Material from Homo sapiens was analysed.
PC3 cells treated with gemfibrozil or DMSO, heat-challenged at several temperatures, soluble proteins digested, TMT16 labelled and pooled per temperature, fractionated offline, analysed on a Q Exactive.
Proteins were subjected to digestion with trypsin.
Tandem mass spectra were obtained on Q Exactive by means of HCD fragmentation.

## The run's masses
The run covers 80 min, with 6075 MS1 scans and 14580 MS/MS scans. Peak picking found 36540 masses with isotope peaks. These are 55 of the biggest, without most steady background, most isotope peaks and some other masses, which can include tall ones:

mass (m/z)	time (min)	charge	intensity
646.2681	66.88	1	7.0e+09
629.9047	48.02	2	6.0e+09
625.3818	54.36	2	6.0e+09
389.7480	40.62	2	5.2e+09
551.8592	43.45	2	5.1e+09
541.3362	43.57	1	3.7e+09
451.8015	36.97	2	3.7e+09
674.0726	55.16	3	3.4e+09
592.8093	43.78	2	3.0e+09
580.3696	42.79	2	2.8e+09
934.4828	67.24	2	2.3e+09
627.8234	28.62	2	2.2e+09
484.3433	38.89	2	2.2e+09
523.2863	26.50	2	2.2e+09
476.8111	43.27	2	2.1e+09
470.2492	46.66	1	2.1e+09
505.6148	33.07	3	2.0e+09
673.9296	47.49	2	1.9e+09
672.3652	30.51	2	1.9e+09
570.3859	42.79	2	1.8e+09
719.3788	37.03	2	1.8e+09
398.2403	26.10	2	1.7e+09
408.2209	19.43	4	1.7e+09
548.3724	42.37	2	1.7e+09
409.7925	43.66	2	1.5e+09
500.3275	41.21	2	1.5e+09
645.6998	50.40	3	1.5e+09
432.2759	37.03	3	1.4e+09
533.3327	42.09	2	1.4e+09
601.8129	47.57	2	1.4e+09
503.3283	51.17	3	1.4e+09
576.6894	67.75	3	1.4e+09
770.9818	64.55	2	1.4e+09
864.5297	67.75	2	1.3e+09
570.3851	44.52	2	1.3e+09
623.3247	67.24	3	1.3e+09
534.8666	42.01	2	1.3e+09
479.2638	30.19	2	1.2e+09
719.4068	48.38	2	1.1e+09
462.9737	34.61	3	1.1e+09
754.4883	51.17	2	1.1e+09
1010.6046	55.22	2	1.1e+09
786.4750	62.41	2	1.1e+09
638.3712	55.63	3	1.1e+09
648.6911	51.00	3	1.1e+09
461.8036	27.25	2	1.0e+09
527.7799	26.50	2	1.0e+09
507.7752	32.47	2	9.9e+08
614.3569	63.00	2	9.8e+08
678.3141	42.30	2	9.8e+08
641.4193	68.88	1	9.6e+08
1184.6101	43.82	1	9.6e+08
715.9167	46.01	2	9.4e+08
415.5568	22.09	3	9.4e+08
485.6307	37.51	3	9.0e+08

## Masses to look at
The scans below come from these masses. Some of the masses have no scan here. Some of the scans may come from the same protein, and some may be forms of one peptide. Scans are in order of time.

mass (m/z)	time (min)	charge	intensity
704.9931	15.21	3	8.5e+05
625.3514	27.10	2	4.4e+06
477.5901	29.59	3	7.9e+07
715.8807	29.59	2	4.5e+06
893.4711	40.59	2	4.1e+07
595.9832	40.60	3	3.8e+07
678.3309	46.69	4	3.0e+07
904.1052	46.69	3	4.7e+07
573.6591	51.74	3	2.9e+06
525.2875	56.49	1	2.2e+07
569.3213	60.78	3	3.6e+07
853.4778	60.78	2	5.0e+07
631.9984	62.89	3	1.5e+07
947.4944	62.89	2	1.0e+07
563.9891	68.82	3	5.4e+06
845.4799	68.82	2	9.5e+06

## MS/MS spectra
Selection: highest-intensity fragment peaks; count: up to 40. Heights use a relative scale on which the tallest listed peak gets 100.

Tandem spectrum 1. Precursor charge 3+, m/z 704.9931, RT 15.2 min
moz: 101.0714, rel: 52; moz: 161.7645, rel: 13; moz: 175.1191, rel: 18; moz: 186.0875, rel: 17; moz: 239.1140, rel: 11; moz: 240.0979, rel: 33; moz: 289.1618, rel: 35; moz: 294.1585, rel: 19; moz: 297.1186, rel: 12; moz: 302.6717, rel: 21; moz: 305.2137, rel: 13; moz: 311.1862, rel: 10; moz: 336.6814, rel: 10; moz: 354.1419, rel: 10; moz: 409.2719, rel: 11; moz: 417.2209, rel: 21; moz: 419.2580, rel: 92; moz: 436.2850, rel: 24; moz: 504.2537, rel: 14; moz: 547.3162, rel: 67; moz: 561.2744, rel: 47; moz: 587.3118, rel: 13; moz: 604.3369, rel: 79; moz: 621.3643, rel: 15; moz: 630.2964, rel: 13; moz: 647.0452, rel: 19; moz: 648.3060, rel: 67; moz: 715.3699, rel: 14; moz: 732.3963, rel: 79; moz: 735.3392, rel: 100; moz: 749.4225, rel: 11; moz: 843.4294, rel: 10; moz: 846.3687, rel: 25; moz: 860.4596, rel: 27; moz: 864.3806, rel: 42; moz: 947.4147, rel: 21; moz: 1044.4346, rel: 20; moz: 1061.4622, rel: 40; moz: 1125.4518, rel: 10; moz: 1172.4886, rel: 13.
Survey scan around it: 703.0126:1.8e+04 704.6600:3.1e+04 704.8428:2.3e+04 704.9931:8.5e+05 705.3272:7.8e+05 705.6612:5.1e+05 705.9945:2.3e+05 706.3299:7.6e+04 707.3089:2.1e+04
Candidates, best first:
* [+304.2071]-NQGQQQNM[+15.9949]ESSGSQGGR [high]
Fragment ions: immonium Q 101.07 | y1 175.12 | internal QG 186.09 | y3 289.16 | whole tag 305.21 | y4 417.22 | b1 419.26 | y5 504.25 | b2 547.32 | y6 561.27 | b3-NH3 587.31 | b3 604.34 | y7-H2O 630.30 | y7 648.31 | b4-NH3 715.37 | b4 732.40 | y8 735.34 | b5-NH3 843.43 | y9-H2O 846.37 | b5 860.46 | y9 864.38 | y10-CH4SO 947.41 | y11-CH4SO 1061.46 | y11 1125.45

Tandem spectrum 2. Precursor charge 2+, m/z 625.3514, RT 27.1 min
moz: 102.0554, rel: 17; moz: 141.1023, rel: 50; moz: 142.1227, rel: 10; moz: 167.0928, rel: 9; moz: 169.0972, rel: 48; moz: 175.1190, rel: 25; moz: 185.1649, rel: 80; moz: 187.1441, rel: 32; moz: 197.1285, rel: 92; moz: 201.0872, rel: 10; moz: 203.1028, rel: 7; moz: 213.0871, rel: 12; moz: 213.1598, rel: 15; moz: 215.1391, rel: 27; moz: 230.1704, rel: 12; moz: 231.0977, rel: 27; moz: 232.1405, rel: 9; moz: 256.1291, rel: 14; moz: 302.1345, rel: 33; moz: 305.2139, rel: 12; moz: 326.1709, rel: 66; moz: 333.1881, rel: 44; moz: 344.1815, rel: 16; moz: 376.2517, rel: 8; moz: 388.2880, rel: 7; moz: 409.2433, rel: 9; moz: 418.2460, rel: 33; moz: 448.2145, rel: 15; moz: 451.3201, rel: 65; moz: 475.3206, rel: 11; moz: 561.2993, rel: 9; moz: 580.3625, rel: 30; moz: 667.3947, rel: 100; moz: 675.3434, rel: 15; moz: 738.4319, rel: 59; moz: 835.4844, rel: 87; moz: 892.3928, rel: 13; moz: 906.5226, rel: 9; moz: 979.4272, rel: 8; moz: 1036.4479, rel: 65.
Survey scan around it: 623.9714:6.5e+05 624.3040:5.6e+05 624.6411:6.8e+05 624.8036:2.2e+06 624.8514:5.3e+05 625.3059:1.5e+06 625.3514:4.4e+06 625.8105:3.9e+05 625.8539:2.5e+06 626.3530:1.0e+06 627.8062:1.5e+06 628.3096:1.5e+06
Candidates, best first:
* ITEAPASEK[+304.2071] [high]
Fragment ions: immonium E 102.06 | internal AP-CO 141.10 | internal AP 169.10 | a2 187.14 | b2-H2O 197.13 | internal EA 201.09 | internal TE-CO 203.10 | internal TE-H2O 213.09 | b2 215.14 | internal TE 231.10 | internal PAS 256.13 | internal TEA 302.13 | whole tag 305.21 | b3-H2O 326.17 | b3 344.18 | y5-H2O++ 409.24 | y5++ 418.25 | y1 451.32 | y2 580.36 | y3 667.39 | y4 738.43 | y5 835.48 | y6 906.52

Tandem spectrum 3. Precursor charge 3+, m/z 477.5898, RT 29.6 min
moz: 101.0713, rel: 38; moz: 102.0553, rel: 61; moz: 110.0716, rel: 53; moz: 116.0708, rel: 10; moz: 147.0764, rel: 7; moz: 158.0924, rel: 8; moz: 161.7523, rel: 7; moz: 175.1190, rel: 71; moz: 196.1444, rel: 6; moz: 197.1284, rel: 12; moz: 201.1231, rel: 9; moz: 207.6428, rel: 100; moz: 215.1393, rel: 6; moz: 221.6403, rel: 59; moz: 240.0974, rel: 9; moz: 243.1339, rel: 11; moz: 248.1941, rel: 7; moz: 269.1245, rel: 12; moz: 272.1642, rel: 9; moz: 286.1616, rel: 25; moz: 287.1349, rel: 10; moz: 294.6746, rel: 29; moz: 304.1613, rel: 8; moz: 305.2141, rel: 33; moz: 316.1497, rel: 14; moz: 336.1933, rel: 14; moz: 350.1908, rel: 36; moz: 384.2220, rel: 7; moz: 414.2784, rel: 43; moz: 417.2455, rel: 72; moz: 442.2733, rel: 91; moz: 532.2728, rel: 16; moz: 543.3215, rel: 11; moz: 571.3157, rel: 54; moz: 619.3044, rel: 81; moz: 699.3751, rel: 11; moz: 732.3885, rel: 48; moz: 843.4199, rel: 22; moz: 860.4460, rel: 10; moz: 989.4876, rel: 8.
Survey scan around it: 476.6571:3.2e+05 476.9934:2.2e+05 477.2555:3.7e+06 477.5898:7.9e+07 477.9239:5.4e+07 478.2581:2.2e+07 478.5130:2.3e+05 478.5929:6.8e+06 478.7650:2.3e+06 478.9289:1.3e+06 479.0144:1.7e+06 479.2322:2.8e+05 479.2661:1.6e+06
Candidates, best first:
* [+304.2071]-HEQISDLER [high]
Fragment ions: immonium Q 101.07 | immonium E 102.06 | immonium H 110.07 | y1-NH3 158.09 | y1 175.12 | internal IS 201.12 | internal LE-CO 215.14 | b1++ 221.64 | internal LE 243.13 | b2++ 286.16 | y2-NH3 287.13 | y2 304.16 | whole tag 305.21 | internal ISD 316.15 | b3++ 350.19 | a1 414.28 | y3 417.25 | b1 442.27 | y4 532.27 | a2 543.32 | b2 571.32 | y5 619.30 | b3 699.38 | y6 732.39 | y7-NH3 843.42 | y7 860.45 | y8 989.49

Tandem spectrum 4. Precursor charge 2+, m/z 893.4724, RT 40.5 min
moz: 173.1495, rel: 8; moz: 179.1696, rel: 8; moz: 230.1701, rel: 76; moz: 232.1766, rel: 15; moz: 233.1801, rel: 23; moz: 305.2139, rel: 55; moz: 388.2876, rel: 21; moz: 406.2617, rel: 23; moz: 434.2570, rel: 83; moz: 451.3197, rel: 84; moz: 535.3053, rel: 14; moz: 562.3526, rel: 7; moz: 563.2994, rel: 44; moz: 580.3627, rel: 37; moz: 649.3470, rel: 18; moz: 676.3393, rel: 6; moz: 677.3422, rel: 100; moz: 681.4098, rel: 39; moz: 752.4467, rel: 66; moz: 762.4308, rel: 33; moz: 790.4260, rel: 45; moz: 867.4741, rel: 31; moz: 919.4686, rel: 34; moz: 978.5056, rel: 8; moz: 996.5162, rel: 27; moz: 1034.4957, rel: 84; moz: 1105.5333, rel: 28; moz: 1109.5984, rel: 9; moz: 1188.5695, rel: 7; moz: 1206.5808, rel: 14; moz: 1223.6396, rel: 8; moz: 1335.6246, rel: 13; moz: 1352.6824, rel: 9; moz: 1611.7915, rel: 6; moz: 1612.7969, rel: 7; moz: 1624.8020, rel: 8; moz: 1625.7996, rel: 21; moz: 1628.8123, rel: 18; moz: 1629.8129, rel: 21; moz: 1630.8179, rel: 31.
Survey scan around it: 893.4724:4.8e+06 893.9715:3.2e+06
Candidates, best first:
* [+304.2071]-EENIEDATEK[+304.2071] [high]
Fragment ions: whole tag 305.21 | a1 406.26 | b1 434.26 | y1 451.32 | a2 535.31 | y2-H2O 562.35 | b2 563.30 | y2 580.36 | a3 649.35 | b3 677.34 | y3 681.41 | y4 752.45 | a4 762.43 | b4 790.43 | y5 867.47 | b5 919.47 | y6-H2O 978.51 | y6 996.52 | b6 1034.50 | b7 1105.53 | y7 1109.60 | b8-H2O 1188.57 | b8 1206.58 | y8 1223.64 | b9 1335.62 | y9 1352.68

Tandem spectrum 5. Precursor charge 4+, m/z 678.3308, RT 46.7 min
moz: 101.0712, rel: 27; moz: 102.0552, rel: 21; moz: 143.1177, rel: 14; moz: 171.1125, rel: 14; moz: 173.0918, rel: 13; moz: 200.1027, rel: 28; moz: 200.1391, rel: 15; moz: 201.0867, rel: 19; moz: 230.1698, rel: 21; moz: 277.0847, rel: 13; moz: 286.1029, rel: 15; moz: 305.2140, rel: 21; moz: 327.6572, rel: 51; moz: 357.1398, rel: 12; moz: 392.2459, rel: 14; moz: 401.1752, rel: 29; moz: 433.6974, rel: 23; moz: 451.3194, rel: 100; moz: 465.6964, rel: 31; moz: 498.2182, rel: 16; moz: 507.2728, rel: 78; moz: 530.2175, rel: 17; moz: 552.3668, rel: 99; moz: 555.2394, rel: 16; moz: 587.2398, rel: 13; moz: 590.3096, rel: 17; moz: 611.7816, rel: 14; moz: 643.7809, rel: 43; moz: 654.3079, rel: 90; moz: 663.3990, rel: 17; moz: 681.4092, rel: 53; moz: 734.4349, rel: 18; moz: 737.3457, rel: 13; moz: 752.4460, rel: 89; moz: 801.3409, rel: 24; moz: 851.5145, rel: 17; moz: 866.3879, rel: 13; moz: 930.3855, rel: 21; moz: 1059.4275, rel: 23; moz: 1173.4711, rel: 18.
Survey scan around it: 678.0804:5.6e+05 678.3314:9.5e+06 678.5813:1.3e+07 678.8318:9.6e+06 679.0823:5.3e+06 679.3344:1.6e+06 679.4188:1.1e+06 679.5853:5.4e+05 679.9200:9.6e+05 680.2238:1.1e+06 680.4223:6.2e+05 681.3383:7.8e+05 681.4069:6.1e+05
Candidates, best first:
* [+304.2071]-SDM[+15.9949]M[+15.9949]EENIDTSAQAVAETK[+304.2071] [high]
Fragment ions: immonium Q 101.07 | immonium E 102.06 | internal AV-CO 143.12 | internal AV 171.11 | internal AE-CO 173.09 | internal AQ 200.10 | internal AE 201.09 | internal M[+15.9949]E 277.08 | whole tag 305.21 | b1 392.25 | y1 451.32 | b2 507.27 | y2 552.37 | b3-CH4SO 590.31 | b3 654.31 | y3-H2O 663.40 | y3 681.41 | y4-H2O 734.43 | b4-CH4SO 737.35 | y4 752.45 | b4 801.34 | y5 851.51 | b5-CH4SO 866.39 | b5 930.39 | b6 1059.43 | b7 1173.47

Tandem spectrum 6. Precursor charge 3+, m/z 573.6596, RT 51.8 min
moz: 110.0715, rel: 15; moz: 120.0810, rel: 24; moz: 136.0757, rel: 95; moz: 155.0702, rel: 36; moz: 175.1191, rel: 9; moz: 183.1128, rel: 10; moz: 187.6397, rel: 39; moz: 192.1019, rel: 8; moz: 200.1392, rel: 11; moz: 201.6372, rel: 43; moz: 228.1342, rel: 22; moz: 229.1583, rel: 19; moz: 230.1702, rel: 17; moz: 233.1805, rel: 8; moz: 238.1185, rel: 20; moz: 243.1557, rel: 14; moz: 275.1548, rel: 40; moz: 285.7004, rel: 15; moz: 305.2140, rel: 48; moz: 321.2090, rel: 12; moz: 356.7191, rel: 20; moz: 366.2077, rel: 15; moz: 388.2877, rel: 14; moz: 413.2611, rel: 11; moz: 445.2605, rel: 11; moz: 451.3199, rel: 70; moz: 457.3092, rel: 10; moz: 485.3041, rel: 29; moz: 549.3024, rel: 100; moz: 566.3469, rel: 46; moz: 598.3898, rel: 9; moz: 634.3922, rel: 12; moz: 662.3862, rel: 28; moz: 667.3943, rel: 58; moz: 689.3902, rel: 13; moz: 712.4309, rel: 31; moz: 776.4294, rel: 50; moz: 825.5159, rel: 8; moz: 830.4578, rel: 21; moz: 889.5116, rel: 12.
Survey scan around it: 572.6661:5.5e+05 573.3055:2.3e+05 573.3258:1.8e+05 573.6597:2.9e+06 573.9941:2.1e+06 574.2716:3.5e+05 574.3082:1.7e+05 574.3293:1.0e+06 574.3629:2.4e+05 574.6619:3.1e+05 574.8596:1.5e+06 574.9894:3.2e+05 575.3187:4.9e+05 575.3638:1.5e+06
Candidates, best first:
* [+304.2071]-PM[+15.9949]INLYTDK[+304.2071] [high]
Fragment ions: immonium Y 136.08 | internal IN-CO 200.14 | internal IN 228.13 | whole tag 305.21 | y1 451.32 | b2-CH4SO 485.30 | b2 549.30 | y2 566.35 | b3-CH4SO 598.39 | a3 634.39 | b3 662.39 | y3 667.39 | b4-CH4SO 712.43 | b4 776.43 | b5-CH4SO 825.52 | y4 830.46 | b5 889.51

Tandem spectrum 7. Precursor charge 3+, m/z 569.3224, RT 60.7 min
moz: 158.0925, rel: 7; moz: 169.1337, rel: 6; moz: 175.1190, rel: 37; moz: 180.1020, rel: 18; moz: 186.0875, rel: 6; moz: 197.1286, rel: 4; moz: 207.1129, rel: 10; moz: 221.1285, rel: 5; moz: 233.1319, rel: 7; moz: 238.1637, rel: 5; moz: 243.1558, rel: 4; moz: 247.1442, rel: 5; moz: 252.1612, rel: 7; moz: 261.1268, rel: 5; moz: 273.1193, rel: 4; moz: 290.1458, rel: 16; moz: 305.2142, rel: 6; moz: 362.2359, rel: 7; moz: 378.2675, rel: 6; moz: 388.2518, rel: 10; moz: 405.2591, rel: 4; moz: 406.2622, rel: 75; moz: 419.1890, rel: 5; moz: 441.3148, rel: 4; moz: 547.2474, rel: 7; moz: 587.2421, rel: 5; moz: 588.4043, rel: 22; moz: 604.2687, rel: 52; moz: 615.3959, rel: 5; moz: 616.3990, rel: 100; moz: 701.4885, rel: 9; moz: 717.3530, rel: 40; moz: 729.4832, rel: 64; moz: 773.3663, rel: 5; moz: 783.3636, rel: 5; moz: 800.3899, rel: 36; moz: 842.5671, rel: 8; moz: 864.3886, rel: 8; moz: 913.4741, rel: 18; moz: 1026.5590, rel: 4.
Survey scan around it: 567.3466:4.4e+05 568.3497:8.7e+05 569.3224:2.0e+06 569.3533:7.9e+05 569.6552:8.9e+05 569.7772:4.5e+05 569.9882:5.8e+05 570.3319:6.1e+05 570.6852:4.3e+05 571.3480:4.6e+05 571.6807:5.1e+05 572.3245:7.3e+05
Candidates, best first:
* [+304.2071]-TPLLLM[+15.9949]LGQEDR [high]
Fragment ions: y1-NH3 158.09 | y1 175.12 | internal GQ 186.09 | internal LM[+15.9949]-CO 233.13 | internal LM[+15.9949] 261.13 | y2-NH3 273.12 | y2 290.15 | whole tag 305.21 | a1 378.27 | b1 406.26 | y3 419.19 | y4 547.25 | y5-NH3 587.24 | a3 588.40 | y5 604.27 | b3 616.40 | a4 701.49 | y6 717.35 | b4 729.48 | y7-CH4SO 800.39 | b5 842.57 | y7 864.39 | y8-CH4SO 913.47 | y9-CH4SO 1026.56

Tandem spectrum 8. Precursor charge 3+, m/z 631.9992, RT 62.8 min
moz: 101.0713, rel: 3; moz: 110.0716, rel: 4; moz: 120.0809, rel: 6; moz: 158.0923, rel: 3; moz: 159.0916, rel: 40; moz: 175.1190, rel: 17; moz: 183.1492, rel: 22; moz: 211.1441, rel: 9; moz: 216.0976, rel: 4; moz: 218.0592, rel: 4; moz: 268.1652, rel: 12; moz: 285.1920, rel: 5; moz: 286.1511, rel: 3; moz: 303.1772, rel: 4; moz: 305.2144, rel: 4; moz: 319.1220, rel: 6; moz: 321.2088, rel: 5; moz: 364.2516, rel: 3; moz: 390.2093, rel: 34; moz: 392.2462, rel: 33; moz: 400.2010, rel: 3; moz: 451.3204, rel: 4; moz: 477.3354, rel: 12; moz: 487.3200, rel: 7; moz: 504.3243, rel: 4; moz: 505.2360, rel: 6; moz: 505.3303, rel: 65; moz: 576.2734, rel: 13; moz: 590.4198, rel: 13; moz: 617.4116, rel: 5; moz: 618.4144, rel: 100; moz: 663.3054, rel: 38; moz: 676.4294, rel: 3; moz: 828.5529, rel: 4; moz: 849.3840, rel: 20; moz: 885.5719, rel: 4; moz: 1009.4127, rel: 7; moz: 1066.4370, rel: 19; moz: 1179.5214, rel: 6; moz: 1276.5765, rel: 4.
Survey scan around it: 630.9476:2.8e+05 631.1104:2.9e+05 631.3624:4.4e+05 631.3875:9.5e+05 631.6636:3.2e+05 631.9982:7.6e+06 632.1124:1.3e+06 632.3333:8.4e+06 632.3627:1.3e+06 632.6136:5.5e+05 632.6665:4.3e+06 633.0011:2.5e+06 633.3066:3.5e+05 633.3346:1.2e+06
Candidates, best first:
* [+304.2071]-SLLPLGC[+57.0215]WSADSQR [high]
Fragment ions: immonium Q 101.07 | y1-NH3 158.09 | immonium W 159.09 | y1 175.12 | internal LP-CO 183.15 | internal LP 211.14 | internal SQ 216.10 | internal GC[+57.0215] 218.06 | internal PLG 268.17 | y2-NH3 286.15 | y2 303.18 | whole tag 305.21 | a1 364.25 | y3 390.21 | b1 392.25 | a2 477.34 | b2-H2O 487.32 | y4 505.24 | b2 505.33 | y5 576.27 | a3 590.42 | b3 618.41 | y6 663.31 | b5 828.55 | y7 849.38 | b6 885.57 | y8 1009.41 | y9 1066.44 | y10 1179.52 | y11 1276.58

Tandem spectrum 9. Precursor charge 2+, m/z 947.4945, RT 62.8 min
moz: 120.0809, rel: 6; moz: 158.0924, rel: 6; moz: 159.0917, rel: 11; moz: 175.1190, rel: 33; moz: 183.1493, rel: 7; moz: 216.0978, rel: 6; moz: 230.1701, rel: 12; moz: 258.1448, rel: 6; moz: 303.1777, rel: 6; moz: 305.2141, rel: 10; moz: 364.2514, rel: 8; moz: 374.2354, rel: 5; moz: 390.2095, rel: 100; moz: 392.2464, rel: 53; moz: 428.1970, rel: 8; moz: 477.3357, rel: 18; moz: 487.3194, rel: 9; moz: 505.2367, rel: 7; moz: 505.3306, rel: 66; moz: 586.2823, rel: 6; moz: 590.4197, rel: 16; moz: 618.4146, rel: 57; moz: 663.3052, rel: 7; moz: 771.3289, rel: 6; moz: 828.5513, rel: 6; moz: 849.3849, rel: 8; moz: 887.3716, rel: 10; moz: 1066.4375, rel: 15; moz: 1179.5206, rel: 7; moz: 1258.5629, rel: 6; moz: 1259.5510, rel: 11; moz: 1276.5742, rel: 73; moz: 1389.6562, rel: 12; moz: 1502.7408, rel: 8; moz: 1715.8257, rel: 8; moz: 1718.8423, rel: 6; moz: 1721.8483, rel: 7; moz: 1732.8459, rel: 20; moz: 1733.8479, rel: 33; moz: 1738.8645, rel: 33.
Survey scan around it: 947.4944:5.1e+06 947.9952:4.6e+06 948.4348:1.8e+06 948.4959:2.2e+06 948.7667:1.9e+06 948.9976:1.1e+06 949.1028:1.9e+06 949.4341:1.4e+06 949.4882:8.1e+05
Same neutral mass as scan 8, in a different charge state and at about the same time. Shared peaks include scan 8's y2, y3, y4, y6, y7, y9, y10 and y11.
Candidates, best first:
* [+304.2071]-SLLPLGC[+57.0215]WSADSQR [high]
Fragment ions: y1-NH3 158.09 | immonium W 159.09 | y1 175.12 | internal SQ 216.10 | y2 303.18 | whole tag 305.21 | a1 364.25 | y3 390.21 | b1 392.25 | internal PLGC[+57.0215] 428.20 | a2 477.34 | b2-H2O 487.32 | y4 505.24 | b2 505.33 | a3 590.42 | b3 618.41 | y6 663.31 | b5 828.55 | y7 849.38 | y9 1066.44 | y10 1179.52 | y11-H2O 1258.56 | y11-NH3 1259.55 | y11 1276.57 | y12 1389.66 | y13 1502.74

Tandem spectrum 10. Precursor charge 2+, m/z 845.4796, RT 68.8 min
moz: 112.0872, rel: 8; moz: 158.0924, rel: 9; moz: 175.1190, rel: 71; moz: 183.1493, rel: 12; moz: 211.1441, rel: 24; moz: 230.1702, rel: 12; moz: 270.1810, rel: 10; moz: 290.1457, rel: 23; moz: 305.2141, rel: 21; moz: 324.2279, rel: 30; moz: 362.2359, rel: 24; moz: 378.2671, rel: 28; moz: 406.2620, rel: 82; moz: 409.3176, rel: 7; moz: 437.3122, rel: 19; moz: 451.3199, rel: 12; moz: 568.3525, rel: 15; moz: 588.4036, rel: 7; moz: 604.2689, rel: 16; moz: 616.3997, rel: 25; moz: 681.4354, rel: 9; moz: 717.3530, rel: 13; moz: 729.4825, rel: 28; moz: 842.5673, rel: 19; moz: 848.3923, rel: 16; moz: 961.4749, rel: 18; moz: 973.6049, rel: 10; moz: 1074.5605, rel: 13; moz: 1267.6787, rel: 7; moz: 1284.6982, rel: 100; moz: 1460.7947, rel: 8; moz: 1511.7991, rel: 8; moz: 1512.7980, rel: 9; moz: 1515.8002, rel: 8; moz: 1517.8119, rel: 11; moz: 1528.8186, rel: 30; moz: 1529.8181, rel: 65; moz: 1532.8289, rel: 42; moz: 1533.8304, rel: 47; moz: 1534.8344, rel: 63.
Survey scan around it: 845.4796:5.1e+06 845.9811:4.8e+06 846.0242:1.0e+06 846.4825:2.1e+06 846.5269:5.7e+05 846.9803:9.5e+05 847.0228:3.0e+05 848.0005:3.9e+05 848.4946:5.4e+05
Relative to scan 7, the neutral mass is about 16.00 Da lighter. Recurring here: that scan's b1, b3, b4, b5, y1, y2, y5 and y6. Shifted by that mass: scan 7's y7 to 848.39.
Candidates, best first:
* [+304.2071]-TPLLLMLGQEDR [high]
Fragment ions: immonium R-NH3 112.09 | y1-NH3 158.09 | y1 175.12 | internal PL-CO 183.15 | internal PL 211.14 | y2 290.15 | whole tag 305.21 | internal PLL 324.23 | a1 378.27 | b1 406.26 | internal PLLL 437.31 | internal PLLLM 568.35 | a3 588.40 | y5 604.27 | b3 616.40 | internal PLLLML 681.44 | y6 717.35 | b4 729.48 | b5 842.57 | y7 848.39 | y8 961.47 | b6 973.60 | y9 1074.56 | y11-NH3 1267.68 | y11 1284.70

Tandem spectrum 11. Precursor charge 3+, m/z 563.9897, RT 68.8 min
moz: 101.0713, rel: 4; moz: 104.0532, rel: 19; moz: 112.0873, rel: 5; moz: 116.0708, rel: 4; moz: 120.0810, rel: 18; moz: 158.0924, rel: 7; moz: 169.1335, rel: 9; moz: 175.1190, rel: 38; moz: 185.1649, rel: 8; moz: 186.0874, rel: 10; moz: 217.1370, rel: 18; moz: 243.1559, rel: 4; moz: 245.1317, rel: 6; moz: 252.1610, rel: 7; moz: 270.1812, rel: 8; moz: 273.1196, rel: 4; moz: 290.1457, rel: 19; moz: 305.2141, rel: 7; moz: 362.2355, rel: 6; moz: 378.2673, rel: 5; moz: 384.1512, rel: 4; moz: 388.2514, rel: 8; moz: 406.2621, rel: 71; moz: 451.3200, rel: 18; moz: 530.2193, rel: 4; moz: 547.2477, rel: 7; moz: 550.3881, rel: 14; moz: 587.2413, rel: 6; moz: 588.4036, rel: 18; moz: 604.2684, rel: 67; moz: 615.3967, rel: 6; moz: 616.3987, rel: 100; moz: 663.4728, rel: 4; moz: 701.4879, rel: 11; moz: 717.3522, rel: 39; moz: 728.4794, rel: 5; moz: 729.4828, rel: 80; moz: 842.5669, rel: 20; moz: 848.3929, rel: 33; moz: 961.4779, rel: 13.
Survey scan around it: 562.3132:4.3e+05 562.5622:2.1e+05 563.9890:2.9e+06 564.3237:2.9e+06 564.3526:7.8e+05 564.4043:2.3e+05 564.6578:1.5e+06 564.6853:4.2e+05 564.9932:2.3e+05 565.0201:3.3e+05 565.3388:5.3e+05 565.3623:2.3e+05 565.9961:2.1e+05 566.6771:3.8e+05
Same neutral mass as scan 10, in a different charge state and at about the same time. Shared peaks include that scan's b4, b5, y1, y2, y5, y6, y7 and y8.
Candidates, best first:
* [+304.2071]-TPLLLMLGQEDR [high]
Fragment ions: immonium Q 101.07 | immonium M 104.05 | immonium R-NH3 112.09 | y1-NH3 158.09 | y1 175.12 | internal GQ 186.09 | internal LM-CO 217.14 | internal LM 245.13 | y2-NH3 273.12 | y2 290.15 | whole tag 305.21 | a1 378.27 | b1 406.26 | y4-NH3 530.22 | y4 547.25 | y5-NH3 587.24 | a3 588.40 | y5 604.27 | b3 616.40 | a4 701.49 | y6 717.35 | b4 729.48 | b5 842.57 | y7 848.39 | y8 961.48

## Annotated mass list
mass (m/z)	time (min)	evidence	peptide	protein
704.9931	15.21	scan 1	[+304.2071]-NQGQQQNM[+15.9949]ESSGSQGGR	TAF15
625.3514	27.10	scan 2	ITEAPASEK[+304.2071]	HMGN5
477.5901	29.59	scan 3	[+304.2071]-HEQISDLER	TPP2
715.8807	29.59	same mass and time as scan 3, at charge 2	[+304.2071]-HEQISDLER	TPP2
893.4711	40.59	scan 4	[+304.2071]-EENIEDATEK[+304.2071]	HMGN5
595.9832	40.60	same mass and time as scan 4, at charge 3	[+304.2071]-EENIEDATEK[+304.2071]	HMGN5
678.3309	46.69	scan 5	[+304.2071]-SDM[+15.9949]M[+15.9949]EENIDTSAQAVAETK[+304.2071]	HMGN5
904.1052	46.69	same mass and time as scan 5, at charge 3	[+304.2071]-SDM[+15.9949]M[+15.9949]EENIDTSAQAVAETK[+304.2071]	HMGN5
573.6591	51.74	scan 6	[+304.2071]-PM[+15.9949]INLYTDK[+304.2071]	TAF15
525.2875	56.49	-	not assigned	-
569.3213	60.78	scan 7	[+304.2071]-TPLLLM[+15.9949]LGQEDR	APEH
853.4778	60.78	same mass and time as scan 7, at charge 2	[+304.2071]-TPLLLM[+15.9949]LGQEDR	APEH
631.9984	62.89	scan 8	[+304.2071]-SLLPLGC[+57.0215]WSADSQR	APEH
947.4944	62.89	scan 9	[+304.2071]-SLLPLGC[+57.0215]WSADSQR	APEH
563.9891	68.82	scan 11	[+304.2071]-TPLLLMLGQEDR	APEH
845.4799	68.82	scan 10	[+304.2071]-TPLLLMLGQEDR	APEH

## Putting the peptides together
- Scans 1 and 6: 2 peptides of TATA-binding protein-associated factor 2N (TAF15, Q92804). These scans cover residues 85-101 and 269-277 of its 592 residues.
- Scans 2, 4 and 5: 3 peptides of High mobility group nucleosome-binding domain-containing protein 5 (HMGN5, P82970). These scans cover residues 49-67, 87-95 and 102-111 of its 282 residues.
- Scans 7, 8, 9, 10 and 11: 2 peptides of Acylamino-acid-releasing enzyme (APEH, P13798). These scans cover residues 362-375 and 665-676 of its 732 residues.